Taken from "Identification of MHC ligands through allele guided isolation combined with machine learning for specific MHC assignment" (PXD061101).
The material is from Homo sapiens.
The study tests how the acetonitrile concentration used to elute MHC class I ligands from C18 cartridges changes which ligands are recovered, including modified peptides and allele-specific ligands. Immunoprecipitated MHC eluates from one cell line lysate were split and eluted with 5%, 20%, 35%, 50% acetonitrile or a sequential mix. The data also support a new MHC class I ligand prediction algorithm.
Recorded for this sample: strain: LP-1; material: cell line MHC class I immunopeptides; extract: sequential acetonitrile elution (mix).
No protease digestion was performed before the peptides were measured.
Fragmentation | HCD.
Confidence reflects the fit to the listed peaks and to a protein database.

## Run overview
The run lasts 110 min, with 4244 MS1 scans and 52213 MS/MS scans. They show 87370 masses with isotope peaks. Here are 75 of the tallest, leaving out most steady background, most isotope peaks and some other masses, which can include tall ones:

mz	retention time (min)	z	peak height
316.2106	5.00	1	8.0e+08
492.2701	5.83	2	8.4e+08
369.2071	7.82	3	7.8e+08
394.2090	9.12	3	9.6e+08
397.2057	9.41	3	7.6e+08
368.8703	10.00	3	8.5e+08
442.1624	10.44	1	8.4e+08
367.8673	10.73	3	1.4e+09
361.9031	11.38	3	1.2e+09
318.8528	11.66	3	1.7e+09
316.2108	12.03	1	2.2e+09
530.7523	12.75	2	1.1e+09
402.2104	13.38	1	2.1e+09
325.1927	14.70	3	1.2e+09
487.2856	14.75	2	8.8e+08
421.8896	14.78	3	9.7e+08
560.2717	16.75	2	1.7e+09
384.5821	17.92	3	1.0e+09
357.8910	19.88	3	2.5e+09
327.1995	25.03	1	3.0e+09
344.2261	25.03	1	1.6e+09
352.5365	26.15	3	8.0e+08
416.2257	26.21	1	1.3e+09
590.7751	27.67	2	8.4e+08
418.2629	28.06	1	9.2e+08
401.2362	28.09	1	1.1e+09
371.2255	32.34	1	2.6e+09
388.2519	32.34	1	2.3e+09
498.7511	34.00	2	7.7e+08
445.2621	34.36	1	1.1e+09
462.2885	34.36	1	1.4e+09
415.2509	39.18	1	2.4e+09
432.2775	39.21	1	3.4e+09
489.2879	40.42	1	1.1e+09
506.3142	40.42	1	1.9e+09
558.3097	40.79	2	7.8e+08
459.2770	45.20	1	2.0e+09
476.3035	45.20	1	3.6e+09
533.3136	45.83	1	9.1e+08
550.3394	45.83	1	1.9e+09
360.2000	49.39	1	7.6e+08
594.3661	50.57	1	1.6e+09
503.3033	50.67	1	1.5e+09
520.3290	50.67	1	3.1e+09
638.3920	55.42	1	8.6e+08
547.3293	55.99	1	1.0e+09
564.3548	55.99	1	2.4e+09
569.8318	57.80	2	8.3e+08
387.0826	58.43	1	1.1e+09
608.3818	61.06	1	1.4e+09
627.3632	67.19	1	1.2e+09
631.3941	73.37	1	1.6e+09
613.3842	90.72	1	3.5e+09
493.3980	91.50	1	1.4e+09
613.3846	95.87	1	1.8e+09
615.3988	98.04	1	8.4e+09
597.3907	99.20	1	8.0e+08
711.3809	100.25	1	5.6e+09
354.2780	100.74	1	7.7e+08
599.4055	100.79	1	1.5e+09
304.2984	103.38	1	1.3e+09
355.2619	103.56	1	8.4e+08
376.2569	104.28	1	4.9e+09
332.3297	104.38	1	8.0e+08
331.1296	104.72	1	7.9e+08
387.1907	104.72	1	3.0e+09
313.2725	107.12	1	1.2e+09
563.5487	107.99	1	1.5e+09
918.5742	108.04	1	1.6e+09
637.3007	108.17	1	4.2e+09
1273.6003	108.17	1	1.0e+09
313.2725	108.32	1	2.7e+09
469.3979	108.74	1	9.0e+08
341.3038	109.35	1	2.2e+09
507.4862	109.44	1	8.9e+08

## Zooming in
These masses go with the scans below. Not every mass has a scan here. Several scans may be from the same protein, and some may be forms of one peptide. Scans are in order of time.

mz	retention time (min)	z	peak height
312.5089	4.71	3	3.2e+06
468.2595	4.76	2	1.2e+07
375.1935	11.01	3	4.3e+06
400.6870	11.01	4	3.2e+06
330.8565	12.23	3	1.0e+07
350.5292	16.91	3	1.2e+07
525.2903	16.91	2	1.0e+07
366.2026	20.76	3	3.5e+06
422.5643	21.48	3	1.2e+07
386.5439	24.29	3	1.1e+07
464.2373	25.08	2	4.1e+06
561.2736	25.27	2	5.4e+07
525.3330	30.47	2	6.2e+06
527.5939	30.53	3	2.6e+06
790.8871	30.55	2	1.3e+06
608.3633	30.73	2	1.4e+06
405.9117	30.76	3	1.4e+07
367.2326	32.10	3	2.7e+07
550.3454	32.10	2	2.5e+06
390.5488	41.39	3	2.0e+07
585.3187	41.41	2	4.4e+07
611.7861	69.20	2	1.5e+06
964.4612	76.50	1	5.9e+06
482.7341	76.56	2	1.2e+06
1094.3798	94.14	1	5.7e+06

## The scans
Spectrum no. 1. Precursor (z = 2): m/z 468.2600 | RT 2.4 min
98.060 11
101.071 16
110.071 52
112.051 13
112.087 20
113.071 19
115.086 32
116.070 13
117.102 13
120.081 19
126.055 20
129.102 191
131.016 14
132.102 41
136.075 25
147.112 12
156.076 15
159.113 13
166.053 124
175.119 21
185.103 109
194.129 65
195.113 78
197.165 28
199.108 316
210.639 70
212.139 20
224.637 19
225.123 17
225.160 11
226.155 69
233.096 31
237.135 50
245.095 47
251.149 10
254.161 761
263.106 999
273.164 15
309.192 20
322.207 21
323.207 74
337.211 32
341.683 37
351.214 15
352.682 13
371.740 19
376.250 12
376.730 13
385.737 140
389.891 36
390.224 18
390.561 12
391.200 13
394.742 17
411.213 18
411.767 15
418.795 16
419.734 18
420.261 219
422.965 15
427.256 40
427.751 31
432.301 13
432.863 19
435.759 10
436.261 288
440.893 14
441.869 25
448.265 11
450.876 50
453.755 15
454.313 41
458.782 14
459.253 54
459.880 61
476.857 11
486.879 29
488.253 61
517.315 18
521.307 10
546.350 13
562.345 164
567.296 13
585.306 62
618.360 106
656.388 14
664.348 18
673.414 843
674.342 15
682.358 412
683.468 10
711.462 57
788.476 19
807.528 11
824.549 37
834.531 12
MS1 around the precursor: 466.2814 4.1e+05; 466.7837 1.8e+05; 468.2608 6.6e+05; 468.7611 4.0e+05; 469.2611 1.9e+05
Proposed sequence: PRPPPKPM[Oxidation] 99%
Fragment annotation: 112.087 [immonium R-NH3] | 166.053 [y1] | 195.113 [internal PP] | 199.108 [y2-CH4SO] | 224.637 [b4++] | 226.155 [internal PK] | 237.135 [b2-NH3] | 245.095 [y2-H2O] | 254.161 [b2] | 263.106 [y2] | 273.164 [b5++] | 323.207 [internal PPK] | 337.211 [b6++] | 341.683 [y6++] | 351.214 [b3] | 376.730 [b7-H2O++] | 385.737 [b7++] | 391.200 [y3] | 419.734 [y7++] | 420.261 [internal PPPK] | 436.261 [prec-CH4SO++] | 448.265 [b4] | 459.253 [prec-H2O++] | 488.253 [y4] | 517.315 [internal PPPKP] | 521.307 [y5-CH4SO] | 585.306 [y5] | 618.360 [y6-CH4SO] | 656.388 [b6-NH3] | 673.414 [b6] | 682.358 [y6]

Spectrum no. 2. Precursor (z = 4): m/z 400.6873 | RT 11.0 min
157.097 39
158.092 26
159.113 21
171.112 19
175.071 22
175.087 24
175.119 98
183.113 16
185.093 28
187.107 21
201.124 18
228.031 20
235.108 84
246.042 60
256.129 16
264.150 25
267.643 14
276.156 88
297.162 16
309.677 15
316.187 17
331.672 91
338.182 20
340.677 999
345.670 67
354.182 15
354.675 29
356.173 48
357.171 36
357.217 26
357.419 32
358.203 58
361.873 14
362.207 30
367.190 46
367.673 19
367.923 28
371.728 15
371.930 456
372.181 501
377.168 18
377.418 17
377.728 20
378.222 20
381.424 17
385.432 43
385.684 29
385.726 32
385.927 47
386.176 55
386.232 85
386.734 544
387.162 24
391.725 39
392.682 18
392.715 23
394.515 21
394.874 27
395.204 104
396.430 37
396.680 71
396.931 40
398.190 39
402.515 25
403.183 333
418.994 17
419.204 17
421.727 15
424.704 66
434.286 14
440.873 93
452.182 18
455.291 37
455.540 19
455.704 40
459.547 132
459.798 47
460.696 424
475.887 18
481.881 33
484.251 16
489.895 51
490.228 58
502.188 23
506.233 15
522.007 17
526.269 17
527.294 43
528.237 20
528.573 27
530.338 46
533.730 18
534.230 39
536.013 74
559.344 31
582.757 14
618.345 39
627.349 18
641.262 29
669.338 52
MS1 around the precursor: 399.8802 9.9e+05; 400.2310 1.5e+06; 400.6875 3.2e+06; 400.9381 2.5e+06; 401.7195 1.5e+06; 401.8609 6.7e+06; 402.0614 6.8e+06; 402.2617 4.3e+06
Proposed sequence: DFRDRDDERGYR 99%
Fragment annotation: 158.092 [y1-NH3] | 175.119 [y1] | 235.108 [a2] | 267.643 [y4-NH3++] | 276.156 [y4++] | 331.672 [y5-H2O++] | 338.182 [y2] | 340.677 [y5++] | 345.670 [b5++] | 356.173 [y8+++] | 371.930 [y11++++] | 372.181 [y11++++ 13C] | 387.162 [internal DRD] | 394.515 [y9+++] | 395.204 [y3] | 396.430 [prec-NH3++++] | 396.680 [prec-NH3++++ 13C] | 396.931 [prec-NH3++++ 13C2] | 398.190 [y6++] | 402.515 [b9+++] | 403.183 [b6++] | 419.204 [b3] | 452.182 [b7-NH3++] | 455.704 [y7++] | 460.696 [b7++] | 502.188 [internal DRDD] | 506.233 [a4] | 534.230 [b4] | 582.757 [y9-NH3++]

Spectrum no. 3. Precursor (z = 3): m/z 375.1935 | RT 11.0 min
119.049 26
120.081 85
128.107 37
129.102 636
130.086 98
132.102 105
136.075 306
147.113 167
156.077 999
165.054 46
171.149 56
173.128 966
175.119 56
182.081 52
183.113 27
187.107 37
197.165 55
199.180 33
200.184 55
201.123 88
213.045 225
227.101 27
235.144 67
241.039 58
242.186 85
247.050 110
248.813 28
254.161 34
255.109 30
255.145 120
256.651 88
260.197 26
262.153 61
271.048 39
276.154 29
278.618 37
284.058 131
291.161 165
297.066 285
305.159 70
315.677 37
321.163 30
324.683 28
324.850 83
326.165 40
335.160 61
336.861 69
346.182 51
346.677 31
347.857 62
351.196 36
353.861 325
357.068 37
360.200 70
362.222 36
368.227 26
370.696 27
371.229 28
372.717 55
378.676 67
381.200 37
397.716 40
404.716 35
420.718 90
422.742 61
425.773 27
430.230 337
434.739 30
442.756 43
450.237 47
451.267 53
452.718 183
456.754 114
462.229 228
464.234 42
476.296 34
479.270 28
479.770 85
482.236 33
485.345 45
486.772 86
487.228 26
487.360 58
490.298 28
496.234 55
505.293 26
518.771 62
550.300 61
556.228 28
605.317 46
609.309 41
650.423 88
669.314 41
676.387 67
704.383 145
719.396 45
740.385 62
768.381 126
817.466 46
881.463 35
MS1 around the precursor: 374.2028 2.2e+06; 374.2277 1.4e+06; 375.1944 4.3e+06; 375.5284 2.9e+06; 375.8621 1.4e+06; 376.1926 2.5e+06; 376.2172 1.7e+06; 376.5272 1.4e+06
Proposed sequence: SLDRHM[Oxidation]LVH 99%
Fragment annotation: 156.077 [y1] | 173.128 [a2] | 183.113 [b2-H2O] | 201.123 [b2] | 255.145 [y2] | 305.159 [b5++] | 346.182 [y8+++] | 353.861 [prec-CH4SO+++] | 368.227 [y3] | 372.717 [y6-CH4SO++] | 378.676 [b6++] | 404.716 [y6++] | 430.230 [y7-CH4SO++] | 451.267 [y4-CH4SO] | 462.229 [y7++] | 486.772 [y8-CH4SO++] | 518.771 [y8++] | 556.228 [internal DRHM[Oxidation]] | 609.309 [b5]

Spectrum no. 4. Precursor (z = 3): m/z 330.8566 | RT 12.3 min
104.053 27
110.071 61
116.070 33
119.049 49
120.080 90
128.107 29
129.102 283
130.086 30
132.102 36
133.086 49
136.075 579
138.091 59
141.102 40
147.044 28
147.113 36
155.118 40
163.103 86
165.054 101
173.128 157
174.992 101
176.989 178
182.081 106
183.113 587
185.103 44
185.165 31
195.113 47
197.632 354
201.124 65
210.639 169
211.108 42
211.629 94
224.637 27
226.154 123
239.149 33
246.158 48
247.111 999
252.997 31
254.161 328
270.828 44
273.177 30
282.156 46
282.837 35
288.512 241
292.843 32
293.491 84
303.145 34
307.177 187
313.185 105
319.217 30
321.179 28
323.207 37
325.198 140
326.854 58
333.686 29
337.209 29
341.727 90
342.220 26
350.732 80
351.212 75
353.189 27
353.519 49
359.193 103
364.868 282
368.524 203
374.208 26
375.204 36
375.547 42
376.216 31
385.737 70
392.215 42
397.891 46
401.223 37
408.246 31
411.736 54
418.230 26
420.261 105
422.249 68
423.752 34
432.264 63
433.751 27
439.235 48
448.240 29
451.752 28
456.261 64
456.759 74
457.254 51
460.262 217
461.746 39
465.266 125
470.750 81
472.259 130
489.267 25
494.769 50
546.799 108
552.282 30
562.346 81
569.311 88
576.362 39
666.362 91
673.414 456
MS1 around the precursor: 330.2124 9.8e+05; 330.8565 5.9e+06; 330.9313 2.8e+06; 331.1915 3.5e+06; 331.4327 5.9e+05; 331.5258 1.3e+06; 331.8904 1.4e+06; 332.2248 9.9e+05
Proposed sequence: APRPPPKPM 99%
Fragment annotation: 104.053 [immonium M] | 141.102 [a2] | 163.103 [b3++] | 211.629 [b4++] | 247.111 [y2] | 307.177 [y8+++] | 323.207 [internal PPK] | 325.198 [b3] | 333.686 [y6++] | 351.212 [internal PRP] | 375.204 [y3] | 411.736 [y7++] | 420.261 [internal PPPK] | 422.249 [b4] | 451.752 [y8-NH3++] | 460.262 [y8++] | 472.259 [y4] | 552.282 [y5-NH3] | 569.311 [y5] | 666.362 [y6] | 673.414 [internal PRPPPK]

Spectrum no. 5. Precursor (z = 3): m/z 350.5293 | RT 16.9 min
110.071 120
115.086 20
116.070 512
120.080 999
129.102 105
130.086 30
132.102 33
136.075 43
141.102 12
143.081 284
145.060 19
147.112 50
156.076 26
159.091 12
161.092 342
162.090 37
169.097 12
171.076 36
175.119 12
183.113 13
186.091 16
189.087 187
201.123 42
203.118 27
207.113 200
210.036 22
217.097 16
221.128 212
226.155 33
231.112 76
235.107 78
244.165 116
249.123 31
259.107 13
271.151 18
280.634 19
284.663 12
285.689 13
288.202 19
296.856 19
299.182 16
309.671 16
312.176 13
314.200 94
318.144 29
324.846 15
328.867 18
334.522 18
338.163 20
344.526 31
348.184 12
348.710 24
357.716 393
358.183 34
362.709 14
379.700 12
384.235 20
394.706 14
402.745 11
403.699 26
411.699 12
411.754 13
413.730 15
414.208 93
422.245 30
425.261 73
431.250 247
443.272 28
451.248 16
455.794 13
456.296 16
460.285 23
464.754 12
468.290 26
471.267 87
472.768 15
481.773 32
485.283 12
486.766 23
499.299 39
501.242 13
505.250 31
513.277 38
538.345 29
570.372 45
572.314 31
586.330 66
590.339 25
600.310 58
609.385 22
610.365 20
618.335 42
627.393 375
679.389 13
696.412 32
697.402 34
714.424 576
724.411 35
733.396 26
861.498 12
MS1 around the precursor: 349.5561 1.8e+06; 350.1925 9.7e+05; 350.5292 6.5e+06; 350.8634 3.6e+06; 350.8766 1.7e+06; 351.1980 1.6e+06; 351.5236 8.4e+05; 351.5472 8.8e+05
Proposed sequence: STFSGGRIPK 99%
Fragment annotation: 120.080 [immonium F] | 129.102 [y1-H2O] | 130.086 [y1-NH3] | 145.060 [internal SG] | 147.112 [y1] | 161.092 [a2] | 171.076 [b2-H2O] | 189.087 [b2] | 207.113 [internal FS-CO] | 217.097 [internal FS-H2O] | 221.128 [internal TF-CO] | 226.155 [y2-H2O] | 231.112 [internal TF-H2O] | 235.107 [internal FS] | 244.165 [y2] | 249.123 [internal TF] | 271.151 [internal GGR] | 285.689 [y5++] | 314.200 [y6++] | 318.144 [b3-H2O] | 338.163 [b7-H2O++] | 344.526 [prec-H2O+++] | 348.710 [y7-H2O++] | 357.716 [y7++] | 358.183 [internal SGGR] | 384.235 [internal GGRI] | 394.706 [b8-H2O++] | 422.245 [y8-H2O++] | 431.250 [y8++] | 472.768 [y9-H2O++] | 481.773 [y9++] | 570.372 [y5] | 610.365 [y6-NH3] | 627.393 [y6] | 696.412 [y7-H2O] | 697.402 [y7-NH3] | 714.424 [y7] | 861.498 [y8]

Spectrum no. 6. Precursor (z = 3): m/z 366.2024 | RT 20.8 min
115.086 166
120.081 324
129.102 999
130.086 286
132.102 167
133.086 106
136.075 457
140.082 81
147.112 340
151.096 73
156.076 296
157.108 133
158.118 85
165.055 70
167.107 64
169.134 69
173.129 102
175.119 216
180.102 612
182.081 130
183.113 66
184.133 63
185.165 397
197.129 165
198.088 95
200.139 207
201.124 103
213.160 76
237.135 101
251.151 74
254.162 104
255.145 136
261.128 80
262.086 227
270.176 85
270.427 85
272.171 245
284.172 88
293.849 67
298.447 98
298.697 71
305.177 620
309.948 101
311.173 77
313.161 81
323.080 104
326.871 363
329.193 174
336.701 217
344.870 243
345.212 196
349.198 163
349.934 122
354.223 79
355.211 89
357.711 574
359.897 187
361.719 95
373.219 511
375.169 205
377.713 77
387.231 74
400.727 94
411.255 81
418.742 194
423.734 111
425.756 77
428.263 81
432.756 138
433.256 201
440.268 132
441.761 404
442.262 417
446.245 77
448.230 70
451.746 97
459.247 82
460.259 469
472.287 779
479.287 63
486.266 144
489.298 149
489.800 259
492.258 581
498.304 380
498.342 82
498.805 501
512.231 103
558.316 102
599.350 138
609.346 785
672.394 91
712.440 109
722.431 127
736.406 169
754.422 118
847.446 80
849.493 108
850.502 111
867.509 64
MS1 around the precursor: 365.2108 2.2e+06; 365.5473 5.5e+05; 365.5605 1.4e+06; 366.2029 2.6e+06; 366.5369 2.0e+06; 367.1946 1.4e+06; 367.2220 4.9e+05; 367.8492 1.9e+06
Proposed sequence: LM[Oxidation]NIHVTPR 99%
Fragment annotation: 157.108 [y1-H2O] | 175.119 [y1] | 197.129 [b2-CH4SO] | 254.162 [y2-H2O] | 255.145 [y2-NH3] | 261.128 [b2] | 272.171 [y2] | 305.177 [y5++] | 311.173 [b3-CH4SO] | 313.161 [b5++] | 344.870 [prec-CH4SO+++] | 355.211 [y3-H2O] | 361.719 [y6++] | 373.219 [y3] | 375.169 [b3] | 418.742 [y7++] | 460.259 [y8-CH4SO++] | 472.287 [y4] | 492.258 [y8++] | 512.231 [internal M[Oxidation]NIH] | 609.346 [y5] | 722.431 [y6]

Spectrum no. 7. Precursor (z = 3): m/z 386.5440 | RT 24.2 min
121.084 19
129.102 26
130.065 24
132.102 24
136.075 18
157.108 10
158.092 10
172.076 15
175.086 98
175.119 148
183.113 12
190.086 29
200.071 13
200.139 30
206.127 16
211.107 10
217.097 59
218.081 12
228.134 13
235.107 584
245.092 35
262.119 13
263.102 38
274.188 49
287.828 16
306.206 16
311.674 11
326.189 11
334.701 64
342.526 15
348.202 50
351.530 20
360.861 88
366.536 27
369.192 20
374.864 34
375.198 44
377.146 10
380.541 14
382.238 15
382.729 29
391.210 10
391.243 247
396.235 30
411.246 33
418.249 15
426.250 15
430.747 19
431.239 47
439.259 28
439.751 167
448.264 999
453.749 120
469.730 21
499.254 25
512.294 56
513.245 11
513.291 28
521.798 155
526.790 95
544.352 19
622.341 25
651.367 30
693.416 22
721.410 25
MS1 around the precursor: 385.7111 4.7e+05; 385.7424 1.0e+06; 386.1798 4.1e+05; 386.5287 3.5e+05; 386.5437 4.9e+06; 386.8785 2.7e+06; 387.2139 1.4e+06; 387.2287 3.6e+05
Proposed sequence: DFNLRTHVR 99%
Fragment annotation: 157.108 [y1-H2O] | 158.092 [y1-NH3] | 175.119 [y1] | 200.139 [internal NL-CO] | 206.127 [y3++] | 228.134 [internal NL] | 235.107 [a2] | 245.092 [b2-H2O] | 262.119 [internal FN] | 263.102 [b2] | 274.188 [y2] | 326.189 [y5-NH3++] | 334.701 [y5++] | 348.202 [y8+++] | 377.146 [b3] | 380.541 [prec-H2O+++] | 382.238 [y6-H2O++] | 382.729 [y6-NH3++] | 391.243 [y6++] | 411.246 [y3] | 439.259 [y7-H2O++] | 439.751 [y7-NH3++] | 448.264 [y7++] | 512.294 [y4] | 513.291 [y8-NH3++] | 521.798 [y8++] | 651.367 [y5-NH3]

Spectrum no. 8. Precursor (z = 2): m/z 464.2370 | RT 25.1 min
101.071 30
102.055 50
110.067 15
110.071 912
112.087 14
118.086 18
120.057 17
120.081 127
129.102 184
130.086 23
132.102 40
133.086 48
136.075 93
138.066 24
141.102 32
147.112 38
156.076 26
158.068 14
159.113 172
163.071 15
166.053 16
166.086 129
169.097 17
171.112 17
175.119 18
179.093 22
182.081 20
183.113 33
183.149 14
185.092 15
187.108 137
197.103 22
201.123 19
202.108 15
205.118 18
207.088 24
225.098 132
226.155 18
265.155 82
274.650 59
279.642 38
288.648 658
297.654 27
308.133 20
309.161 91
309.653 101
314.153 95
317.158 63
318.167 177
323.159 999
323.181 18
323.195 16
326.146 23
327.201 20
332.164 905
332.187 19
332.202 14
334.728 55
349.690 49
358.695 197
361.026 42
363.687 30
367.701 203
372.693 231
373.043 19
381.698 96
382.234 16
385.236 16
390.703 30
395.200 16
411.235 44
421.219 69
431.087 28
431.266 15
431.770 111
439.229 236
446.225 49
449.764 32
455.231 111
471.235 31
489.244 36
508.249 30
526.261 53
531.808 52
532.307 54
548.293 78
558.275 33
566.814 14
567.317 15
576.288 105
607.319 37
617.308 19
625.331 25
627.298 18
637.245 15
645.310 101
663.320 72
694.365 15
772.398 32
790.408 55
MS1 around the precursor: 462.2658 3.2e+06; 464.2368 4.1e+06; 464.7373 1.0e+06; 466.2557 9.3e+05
Proposed sequence: HSTLHSVF 99%
Fragment annotation: 110.071 [immonium H] | 120.081 [immonium F] | 159.113 [internal SV-CO] | 166.086 [y1] | 169.097 [internal SV-H2O] | 187.108 [internal SV] | 197.103 [a2] | 207.088 [b2-H2O] | 225.098 [b2] | 265.155 [y2] | 279.642 [b5-H2O++] | 288.648 [b5++] | 308.133 [b3-H2O] | 323.159 [b6-H2O++] | 326.146 [b3] | 332.164 [b6++] | 372.693 [b7-H2O++] | 381.698 [b7++] | 411.235 [a4] | 421.219 [b4-H2O] | 439.229 [b4] | 455.231 [prec-H2O++] | 471.235 [y4-H2O] | 489.244 [y4] | 548.293 [a5] | 558.275 [b5-H2O] | 576.288 [b5] | 645.310 [b6-H2O] | 663.320 [b6] | 772.398 [y7-H2O] | 790.408 [y7]

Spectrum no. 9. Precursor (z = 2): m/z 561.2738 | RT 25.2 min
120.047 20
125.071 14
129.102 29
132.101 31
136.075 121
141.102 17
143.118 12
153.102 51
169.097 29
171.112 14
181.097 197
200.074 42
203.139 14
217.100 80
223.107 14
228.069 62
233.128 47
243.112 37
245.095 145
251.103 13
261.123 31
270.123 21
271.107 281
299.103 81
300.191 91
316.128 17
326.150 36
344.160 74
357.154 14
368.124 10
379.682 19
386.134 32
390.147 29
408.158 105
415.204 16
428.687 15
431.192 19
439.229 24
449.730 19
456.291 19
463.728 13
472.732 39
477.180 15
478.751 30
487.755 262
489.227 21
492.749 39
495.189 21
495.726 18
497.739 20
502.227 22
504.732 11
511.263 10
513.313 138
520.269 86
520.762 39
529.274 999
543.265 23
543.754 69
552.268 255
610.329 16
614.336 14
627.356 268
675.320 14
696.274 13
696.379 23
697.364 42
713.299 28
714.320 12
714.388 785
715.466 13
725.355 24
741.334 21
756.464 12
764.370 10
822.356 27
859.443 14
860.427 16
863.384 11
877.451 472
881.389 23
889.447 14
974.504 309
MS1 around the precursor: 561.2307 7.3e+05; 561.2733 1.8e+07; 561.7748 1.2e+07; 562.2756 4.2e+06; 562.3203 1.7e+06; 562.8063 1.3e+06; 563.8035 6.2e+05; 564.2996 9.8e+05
Proposed sequence: M[Oxidation]PYSNGRPAL 99%
Fragment annotation: 120.047 [a1] | 132.101 [y1] | 136.075 [immonium Y] | 141.102 [internal PA-CO] | 169.097 [internal PA] | 181.097 [b2-CH4SO] | 203.139 [y2] | 217.100 [a2] | 223.107 [internal YS-CO] | 233.128 [internal PY-CO] | 245.095 [b2] | 251.103 [internal YS] | 261.123 [internal PY] | 300.191 [y3] | 344.160 [b3-CH4SO] | 390.147 [b3-H2O] | 408.158 [b3] | 415.204 [internal SNGR] | 431.192 [b4-CH4SO] | 439.229 [y8++] | 456.291 [y4] | 477.180 [b4-H2O] | 478.751 [y9-H2O++] | 487.755 [y9++] | 495.189 [b4] | 495.726 [b9++] | 513.313 [y5] | 529.274 [prec-CH4SO++] | 552.268 [prec-H2O++] | 610.329 [y6-NH3] | 627.356 [y6] | 675.320 [internal PYSNGR] | 696.379 [y7-H2O] | 697.364 [y7-NH3] | 714.388 [y7] | 822.356 [b7] | 859.443 [y8-H2O] | 860.427 [y8-NH3] | 877.451 [y8] | 974.504 [y9]

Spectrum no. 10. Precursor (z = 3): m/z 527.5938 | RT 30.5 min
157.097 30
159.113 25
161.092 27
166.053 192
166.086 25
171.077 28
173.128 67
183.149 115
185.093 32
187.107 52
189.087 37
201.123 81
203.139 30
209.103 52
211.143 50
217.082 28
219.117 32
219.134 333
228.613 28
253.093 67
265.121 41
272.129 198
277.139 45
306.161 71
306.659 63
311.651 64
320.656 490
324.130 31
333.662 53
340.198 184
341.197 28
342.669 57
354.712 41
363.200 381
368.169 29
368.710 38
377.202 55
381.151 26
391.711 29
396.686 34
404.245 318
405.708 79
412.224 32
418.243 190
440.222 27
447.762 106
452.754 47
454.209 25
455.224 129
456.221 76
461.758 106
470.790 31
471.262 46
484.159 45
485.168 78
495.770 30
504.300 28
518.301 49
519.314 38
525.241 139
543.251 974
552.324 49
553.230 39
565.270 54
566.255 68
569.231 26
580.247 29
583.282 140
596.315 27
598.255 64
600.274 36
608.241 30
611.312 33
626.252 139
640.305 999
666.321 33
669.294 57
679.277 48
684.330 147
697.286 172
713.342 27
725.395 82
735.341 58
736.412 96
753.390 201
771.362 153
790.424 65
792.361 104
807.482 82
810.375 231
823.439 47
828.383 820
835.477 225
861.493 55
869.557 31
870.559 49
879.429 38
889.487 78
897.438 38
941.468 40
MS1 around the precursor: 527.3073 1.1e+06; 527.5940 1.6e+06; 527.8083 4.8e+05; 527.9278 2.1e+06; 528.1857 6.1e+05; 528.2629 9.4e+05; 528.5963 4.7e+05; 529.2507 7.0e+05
Proposed sequence: SPRSDPLGSTQDHAL 99%
Fragment annotation: 157.097 [a2] | 161.092 [internal ST-CO] | 171.077 [internal ST-H2O] | 183.149 [internal PL-CO] | 185.093 [b2] | 189.087 [internal ST] | 203.139 [y2] | 209.103 [internal HA] | 211.143 [internal PL] | 253.093 [internal DH] | 272.129 [b5++] | 311.651 [b6-H2O++] | 320.656 [b6++] | 324.130 [internal DHA] | 333.662 [y6-H2O++] | 340.198 [y3] | 341.197 [b3] | 342.669 [y6++] | 381.151 [internal QDH] | 405.708 [b8++] | 440.222 [b9-H2O++] | 455.224 [y4] | 456.221 [internal PRSD] | 525.241 [b5-H2O] | 543.251 [b5] | 565.270 [y5-H2O] | 566.255 [y5-NH3] | 583.282 [y5] | 640.305 [b6] | 666.321 [y6-H2O] | 684.330 [y6] | 725.395 [a7] | 753.390 [b7] | 771.362 [y7] | 810.375 [y8-H2O] | 828.383 [y8] | 879.429 [b9-H2O] | 897.438 [b9] | 941.468 [y9]

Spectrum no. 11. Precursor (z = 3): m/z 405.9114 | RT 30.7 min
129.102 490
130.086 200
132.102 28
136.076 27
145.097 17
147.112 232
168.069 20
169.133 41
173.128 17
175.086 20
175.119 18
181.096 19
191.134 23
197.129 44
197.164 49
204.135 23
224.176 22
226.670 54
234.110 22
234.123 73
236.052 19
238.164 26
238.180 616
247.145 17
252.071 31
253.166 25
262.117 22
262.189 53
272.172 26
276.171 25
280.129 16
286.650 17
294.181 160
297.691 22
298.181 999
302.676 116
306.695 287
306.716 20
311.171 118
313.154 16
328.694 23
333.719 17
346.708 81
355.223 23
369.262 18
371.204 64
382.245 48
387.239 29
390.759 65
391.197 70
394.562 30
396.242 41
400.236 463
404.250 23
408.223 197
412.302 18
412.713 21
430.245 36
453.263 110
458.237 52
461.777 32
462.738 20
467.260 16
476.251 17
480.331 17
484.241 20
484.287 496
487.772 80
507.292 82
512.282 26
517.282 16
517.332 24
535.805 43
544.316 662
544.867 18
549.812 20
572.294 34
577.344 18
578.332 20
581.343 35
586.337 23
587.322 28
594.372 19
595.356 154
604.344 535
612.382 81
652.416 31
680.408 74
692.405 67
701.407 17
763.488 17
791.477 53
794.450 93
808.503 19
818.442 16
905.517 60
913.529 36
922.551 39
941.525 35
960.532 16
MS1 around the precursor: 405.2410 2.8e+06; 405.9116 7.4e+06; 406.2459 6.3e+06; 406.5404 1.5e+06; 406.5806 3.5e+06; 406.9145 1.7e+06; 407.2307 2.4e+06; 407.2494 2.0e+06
Proposed sequence: KLRVDPVNFK 99%
Fragment annotation: 129.102 [y1-H2O] | 130.086 [y1-NH3] | 147.112 [y1] | 169.133 [internal PV-CO] | 191.134 [b3-NH3++] | 197.129 [internal PV] | 224.176 [b2-H2O] | 234.123 [internal NF-CO] | 262.117 [internal NF] | 276.171 [y2-H2O] | 294.181 [y2] | 297.691 [b5-H2O++] | 298.181 [b5-NH3++] | 302.676 [y5++] | 306.695 [b5++] | 311.171 [internal PVN] | 346.708 [b6-NH3++] | 355.223 [b6++] | 369.262 [internal LRV] | 371.204 [internal RVD] | 391.197 [y3-NH3] | 396.242 [b7-NH3++] | 400.236 [prec-NH3+++] | 408.223 [y3] | 453.263 [b8-NH3++] | 458.237 [internal PVNF] | 461.777 [b8++] | 480.331 [b4-NH3] | 484.287 [internal LRVD] | 487.772 [y8++] | 507.292 [y4] | 535.805 [y9-NH3++] | 544.316 [y9++] | 587.322 [y5-NH3] | 594.372 [b5-H2O] | 595.356 [b5-NH3] | 604.344 [y5] | 612.382 [b5] | 692.405 [b6-NH3] | 791.477 [b7-NH3] | 808.503 [b7] | 818.442 [y7] | 905.517 [b8-NH3] | 922.551 [b8]

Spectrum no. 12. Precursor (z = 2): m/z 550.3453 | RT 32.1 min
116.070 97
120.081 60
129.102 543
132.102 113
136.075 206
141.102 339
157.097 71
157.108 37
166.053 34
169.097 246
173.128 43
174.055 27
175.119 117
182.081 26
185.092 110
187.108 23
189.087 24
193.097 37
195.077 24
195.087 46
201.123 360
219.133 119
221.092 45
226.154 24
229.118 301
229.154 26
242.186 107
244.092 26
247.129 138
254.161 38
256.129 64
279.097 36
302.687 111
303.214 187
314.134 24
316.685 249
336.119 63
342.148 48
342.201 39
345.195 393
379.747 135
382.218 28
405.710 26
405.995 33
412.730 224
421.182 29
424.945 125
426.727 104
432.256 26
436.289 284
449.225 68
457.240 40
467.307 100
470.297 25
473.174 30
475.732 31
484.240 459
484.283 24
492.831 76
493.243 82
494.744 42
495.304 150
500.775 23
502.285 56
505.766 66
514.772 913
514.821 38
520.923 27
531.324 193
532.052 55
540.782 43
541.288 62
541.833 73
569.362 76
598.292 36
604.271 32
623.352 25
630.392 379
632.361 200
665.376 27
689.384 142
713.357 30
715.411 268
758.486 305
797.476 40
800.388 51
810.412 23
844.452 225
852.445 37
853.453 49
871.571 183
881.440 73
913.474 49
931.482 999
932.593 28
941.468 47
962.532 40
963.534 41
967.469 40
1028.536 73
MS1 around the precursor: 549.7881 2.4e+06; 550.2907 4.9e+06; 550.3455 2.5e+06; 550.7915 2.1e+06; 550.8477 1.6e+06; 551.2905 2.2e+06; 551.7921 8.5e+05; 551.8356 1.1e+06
Proposed sequence: DILKVVEKR 99%
Fragment annotation: 157.108 [y1-H2O] | 175.119 [y1] | 201.123 [a2] | 229.118 [b2] | 303.214 [y2] | 342.201 [b3] | 379.747 [y6++] | 432.256 [y3] | 436.289 [y7++] | 470.297 [b4] | 492.831 [y8++] | 531.324 [y4] | 541.833 [prec-NH3++] | 569.362 [b5] | 630.392 [y5] | 758.486 [y6] | 797.476 [b7] | 871.571 [y7]
Likely also present: RPQIHGYDL, 2+, precursor 549.79. Ions: 132.102 [y1] | 247.129 [y2] | 254.161 [b2] | 382.218 [b3] | 495.304 [b4] | 604.271 [y5] | 632.361 [b5] | 689.384 [b6] | 852.445 [b7] | 967.469 [b8]

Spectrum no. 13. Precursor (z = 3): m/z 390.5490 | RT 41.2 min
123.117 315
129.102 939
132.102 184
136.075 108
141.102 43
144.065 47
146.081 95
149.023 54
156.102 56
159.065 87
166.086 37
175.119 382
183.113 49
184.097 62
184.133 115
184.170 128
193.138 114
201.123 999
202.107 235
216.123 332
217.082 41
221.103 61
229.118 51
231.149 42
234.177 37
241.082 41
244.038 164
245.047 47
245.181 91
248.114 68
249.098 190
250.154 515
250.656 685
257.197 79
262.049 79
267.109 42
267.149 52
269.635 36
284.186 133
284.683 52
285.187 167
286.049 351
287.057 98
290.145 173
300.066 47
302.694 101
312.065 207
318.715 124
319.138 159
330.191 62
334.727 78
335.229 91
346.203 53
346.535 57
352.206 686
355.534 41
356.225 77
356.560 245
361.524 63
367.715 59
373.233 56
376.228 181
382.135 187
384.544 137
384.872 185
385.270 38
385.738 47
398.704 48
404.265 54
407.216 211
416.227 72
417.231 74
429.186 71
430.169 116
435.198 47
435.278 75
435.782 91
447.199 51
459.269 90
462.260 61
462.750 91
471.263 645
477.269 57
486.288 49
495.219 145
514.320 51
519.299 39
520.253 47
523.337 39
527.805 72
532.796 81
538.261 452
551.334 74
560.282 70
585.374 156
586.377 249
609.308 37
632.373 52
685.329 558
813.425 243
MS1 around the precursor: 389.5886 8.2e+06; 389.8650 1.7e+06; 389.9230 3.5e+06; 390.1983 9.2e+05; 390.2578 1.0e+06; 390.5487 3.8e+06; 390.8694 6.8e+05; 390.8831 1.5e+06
Proposed sequence: DLKKFFTDR 99%
Fragment annotation: 175.119 [y1] | 201.123 [a2] | 229.118 [b2] | 269.635 [y4++] | 290.145 [y2] | 352.206 [y8+++] | 384.544 [prec-H2O+++] | 384.872 [prec-NH3+++] | 398.704 [y6-NH3++] | 404.265 [internal KKF] | 407.216 [y6++] | 462.260 [y7-H2O++] | 462.750 [y7-NH3++] | 471.263 [y7++] | 520.253 [y4-H2O] | 527.805 [y8++] | 538.261 [y4] | 551.334 [internal KKFF] | 632.373 [b5] | 685.329 [y5] | 813.425 [y6]
Likely also present: DEHLLIQHY, 3+, precursor 389.87. Ions: 319.138 [y2] | 382.135 [b3] | 447.199 [y3] | 495.219 [b4] | 560.282 [y4]

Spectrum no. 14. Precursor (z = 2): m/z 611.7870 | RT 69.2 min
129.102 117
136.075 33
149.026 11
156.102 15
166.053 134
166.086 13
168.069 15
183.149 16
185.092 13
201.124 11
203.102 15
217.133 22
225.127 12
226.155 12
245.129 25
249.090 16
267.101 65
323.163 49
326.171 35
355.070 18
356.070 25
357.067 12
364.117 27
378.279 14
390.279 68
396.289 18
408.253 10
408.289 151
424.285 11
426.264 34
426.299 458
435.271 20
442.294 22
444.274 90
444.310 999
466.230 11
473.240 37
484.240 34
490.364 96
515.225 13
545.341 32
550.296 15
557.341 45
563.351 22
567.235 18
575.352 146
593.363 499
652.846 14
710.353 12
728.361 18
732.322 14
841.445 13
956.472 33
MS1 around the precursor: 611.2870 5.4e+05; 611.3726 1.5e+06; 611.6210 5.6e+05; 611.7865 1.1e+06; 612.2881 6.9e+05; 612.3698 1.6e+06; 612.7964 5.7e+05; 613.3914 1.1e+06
Proposed sequence: FPIDPGTLDTM[Oxidation] 90%
Fragment annotation: 166.053 [y1] | 203.102 [y2-CH4SO] | 217.133 [a2] | 245.129 [b2] | 249.090 [y2-H2O] | 267.101 [y2] | 364.117 [y3-H2O] | 473.240 [b4] | 710.353 [b7-H2O] | 728.361 [b7] | 732.322 [y7-H2O] | 841.445 [b8] | 956.472 [b9]

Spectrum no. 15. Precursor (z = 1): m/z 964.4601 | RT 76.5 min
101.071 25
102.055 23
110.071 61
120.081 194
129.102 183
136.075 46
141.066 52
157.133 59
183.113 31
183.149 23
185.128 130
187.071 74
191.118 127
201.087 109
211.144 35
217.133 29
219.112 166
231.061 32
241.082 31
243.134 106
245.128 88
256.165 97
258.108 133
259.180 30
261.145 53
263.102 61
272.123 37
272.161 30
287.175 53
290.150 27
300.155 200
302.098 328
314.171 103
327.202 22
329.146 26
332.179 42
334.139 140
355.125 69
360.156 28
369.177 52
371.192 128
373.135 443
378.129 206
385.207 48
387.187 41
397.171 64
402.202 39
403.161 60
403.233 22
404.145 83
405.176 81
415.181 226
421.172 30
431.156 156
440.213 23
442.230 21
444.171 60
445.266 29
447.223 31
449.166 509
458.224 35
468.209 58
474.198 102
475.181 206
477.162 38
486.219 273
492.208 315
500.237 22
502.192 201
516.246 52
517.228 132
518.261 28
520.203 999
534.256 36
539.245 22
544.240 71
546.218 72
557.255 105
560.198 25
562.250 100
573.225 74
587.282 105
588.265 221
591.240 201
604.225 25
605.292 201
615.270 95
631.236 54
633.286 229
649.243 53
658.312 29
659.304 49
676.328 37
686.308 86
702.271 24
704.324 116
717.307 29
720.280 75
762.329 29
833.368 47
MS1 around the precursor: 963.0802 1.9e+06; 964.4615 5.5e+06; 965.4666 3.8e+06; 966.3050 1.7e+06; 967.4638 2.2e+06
Proposed sequence: AFDDAIAEL 95%
Fragment annotation: 102.055 [immonium E] | 120.081 [immonium F] | 191.118 [a2] | 219.112 [b2] | 243.134 [y2-H2O] | 256.165 [internal AIA] | 261.145 [y2] | 300.155 [internal DAI] | 302.098 [internal DDA] | 314.171 [y3-H2O] | 332.179 [y3] | 334.139 [b3] | 371.192 [internal DAIA] | 378.129 [internal FDD] | 385.207 [internal AIAE] | 415.181 [internal DDAI] | 421.172 [a4] | 431.156 [b4-H2O] | 445.266 [y4] | 449.166 [b4] | 492.208 [a5] | 502.192 [b5-H2O] | 520.203 [b5] | 605.292 [a6] | 633.286 [b6] | 676.328 [a7] | 686.308 [b7-H2O] | 704.324 [b7] | 833.368 [b8]

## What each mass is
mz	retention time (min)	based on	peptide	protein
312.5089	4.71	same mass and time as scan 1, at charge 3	PRPPPKPM[Oxidation]	RPS26 (or a close relative)
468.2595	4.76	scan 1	PRPPPKPM[Oxidation]	RPS26 (or a close relative)
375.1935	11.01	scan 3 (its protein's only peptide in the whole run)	SLDRHM[Oxidation]LVH	RREB1 (rests on one peptide)
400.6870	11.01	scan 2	DFRDRDDERGYR	GIGYF2
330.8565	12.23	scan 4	APRPPPKPM	RPS26 (or a close relative)
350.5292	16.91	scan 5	STFSGGRIPK	MCM10
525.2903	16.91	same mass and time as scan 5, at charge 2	STFSGGRIPK	MCM10
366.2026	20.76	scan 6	LM[Oxidation]NIHVTPR	PFKFB4 (or a close relative)
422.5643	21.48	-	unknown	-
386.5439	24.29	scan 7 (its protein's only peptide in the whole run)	DFNLRTHVR	YY1 (or a close relative) (rests on one peptide)
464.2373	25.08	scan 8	HSTLHSVF	GIGYF2
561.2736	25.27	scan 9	M[Oxidation]PYSNGRPAL	PFKFB4
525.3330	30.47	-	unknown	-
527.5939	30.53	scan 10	SPRSDPLGSTQDHAL	ZMYM4
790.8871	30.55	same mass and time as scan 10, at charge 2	SPRSDPLGSTQDHAL	ZMYM4
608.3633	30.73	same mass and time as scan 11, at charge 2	KLRVDPVNFK	HBA of Bos taurus (or a close relative), a contaminant
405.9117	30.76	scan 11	KLRVDPVNFK	HBA of Bos taurus (or a close relative), a contaminant
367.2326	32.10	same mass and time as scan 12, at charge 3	DILKVVEKR	PRRC2C
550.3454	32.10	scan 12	DILKVVEKR	PRRC2C
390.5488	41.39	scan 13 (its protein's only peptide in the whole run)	DLKKFFTDR	CLGN (rests on one peptide)
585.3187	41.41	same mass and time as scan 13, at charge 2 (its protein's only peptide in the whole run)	DLKKFFTDR	CLGN (rests on one peptide)
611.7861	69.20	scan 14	FPIDPGTLDTM[Oxidation]	ZMYM4
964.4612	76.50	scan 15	AFDDAIAEL	YWHAE (or a close relative)
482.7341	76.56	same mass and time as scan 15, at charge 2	AFDDAIAEL	YWHAE (or a close relative)
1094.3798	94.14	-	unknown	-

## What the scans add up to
- Scans 1 and 4: 2 peptides of Small ribosomal subunit protein eS26 (RPS26, P62854). These scans cover residues 107-115 of its 115 residues. Each could also come from a close relative.
- Scans 2 and 8: 2 peptides of GRB10-interacting GYF protein 2 (GIGYF2, Q6Y7W6). These scans cover residues 258-269 and 1236-1243 of its 1299 residues.
- Scans 6 and 9: 2 peptides of 6-phosphofructo-2-kinase/fructose-2,6-bisphosphatase 4 (PFKFB4, Q16877). These scans cover residues 17-26 and 242-250 of its 469 residues. 1 of the peptides could also come from a close relative.
- Scans 10 and 14: 2 peptides of Zinc finger MYM-type protein 4 (ZMYM4, Q5VZL5). These scans cover residues 1241-1255 and 1510-1520 of its 1548 residues.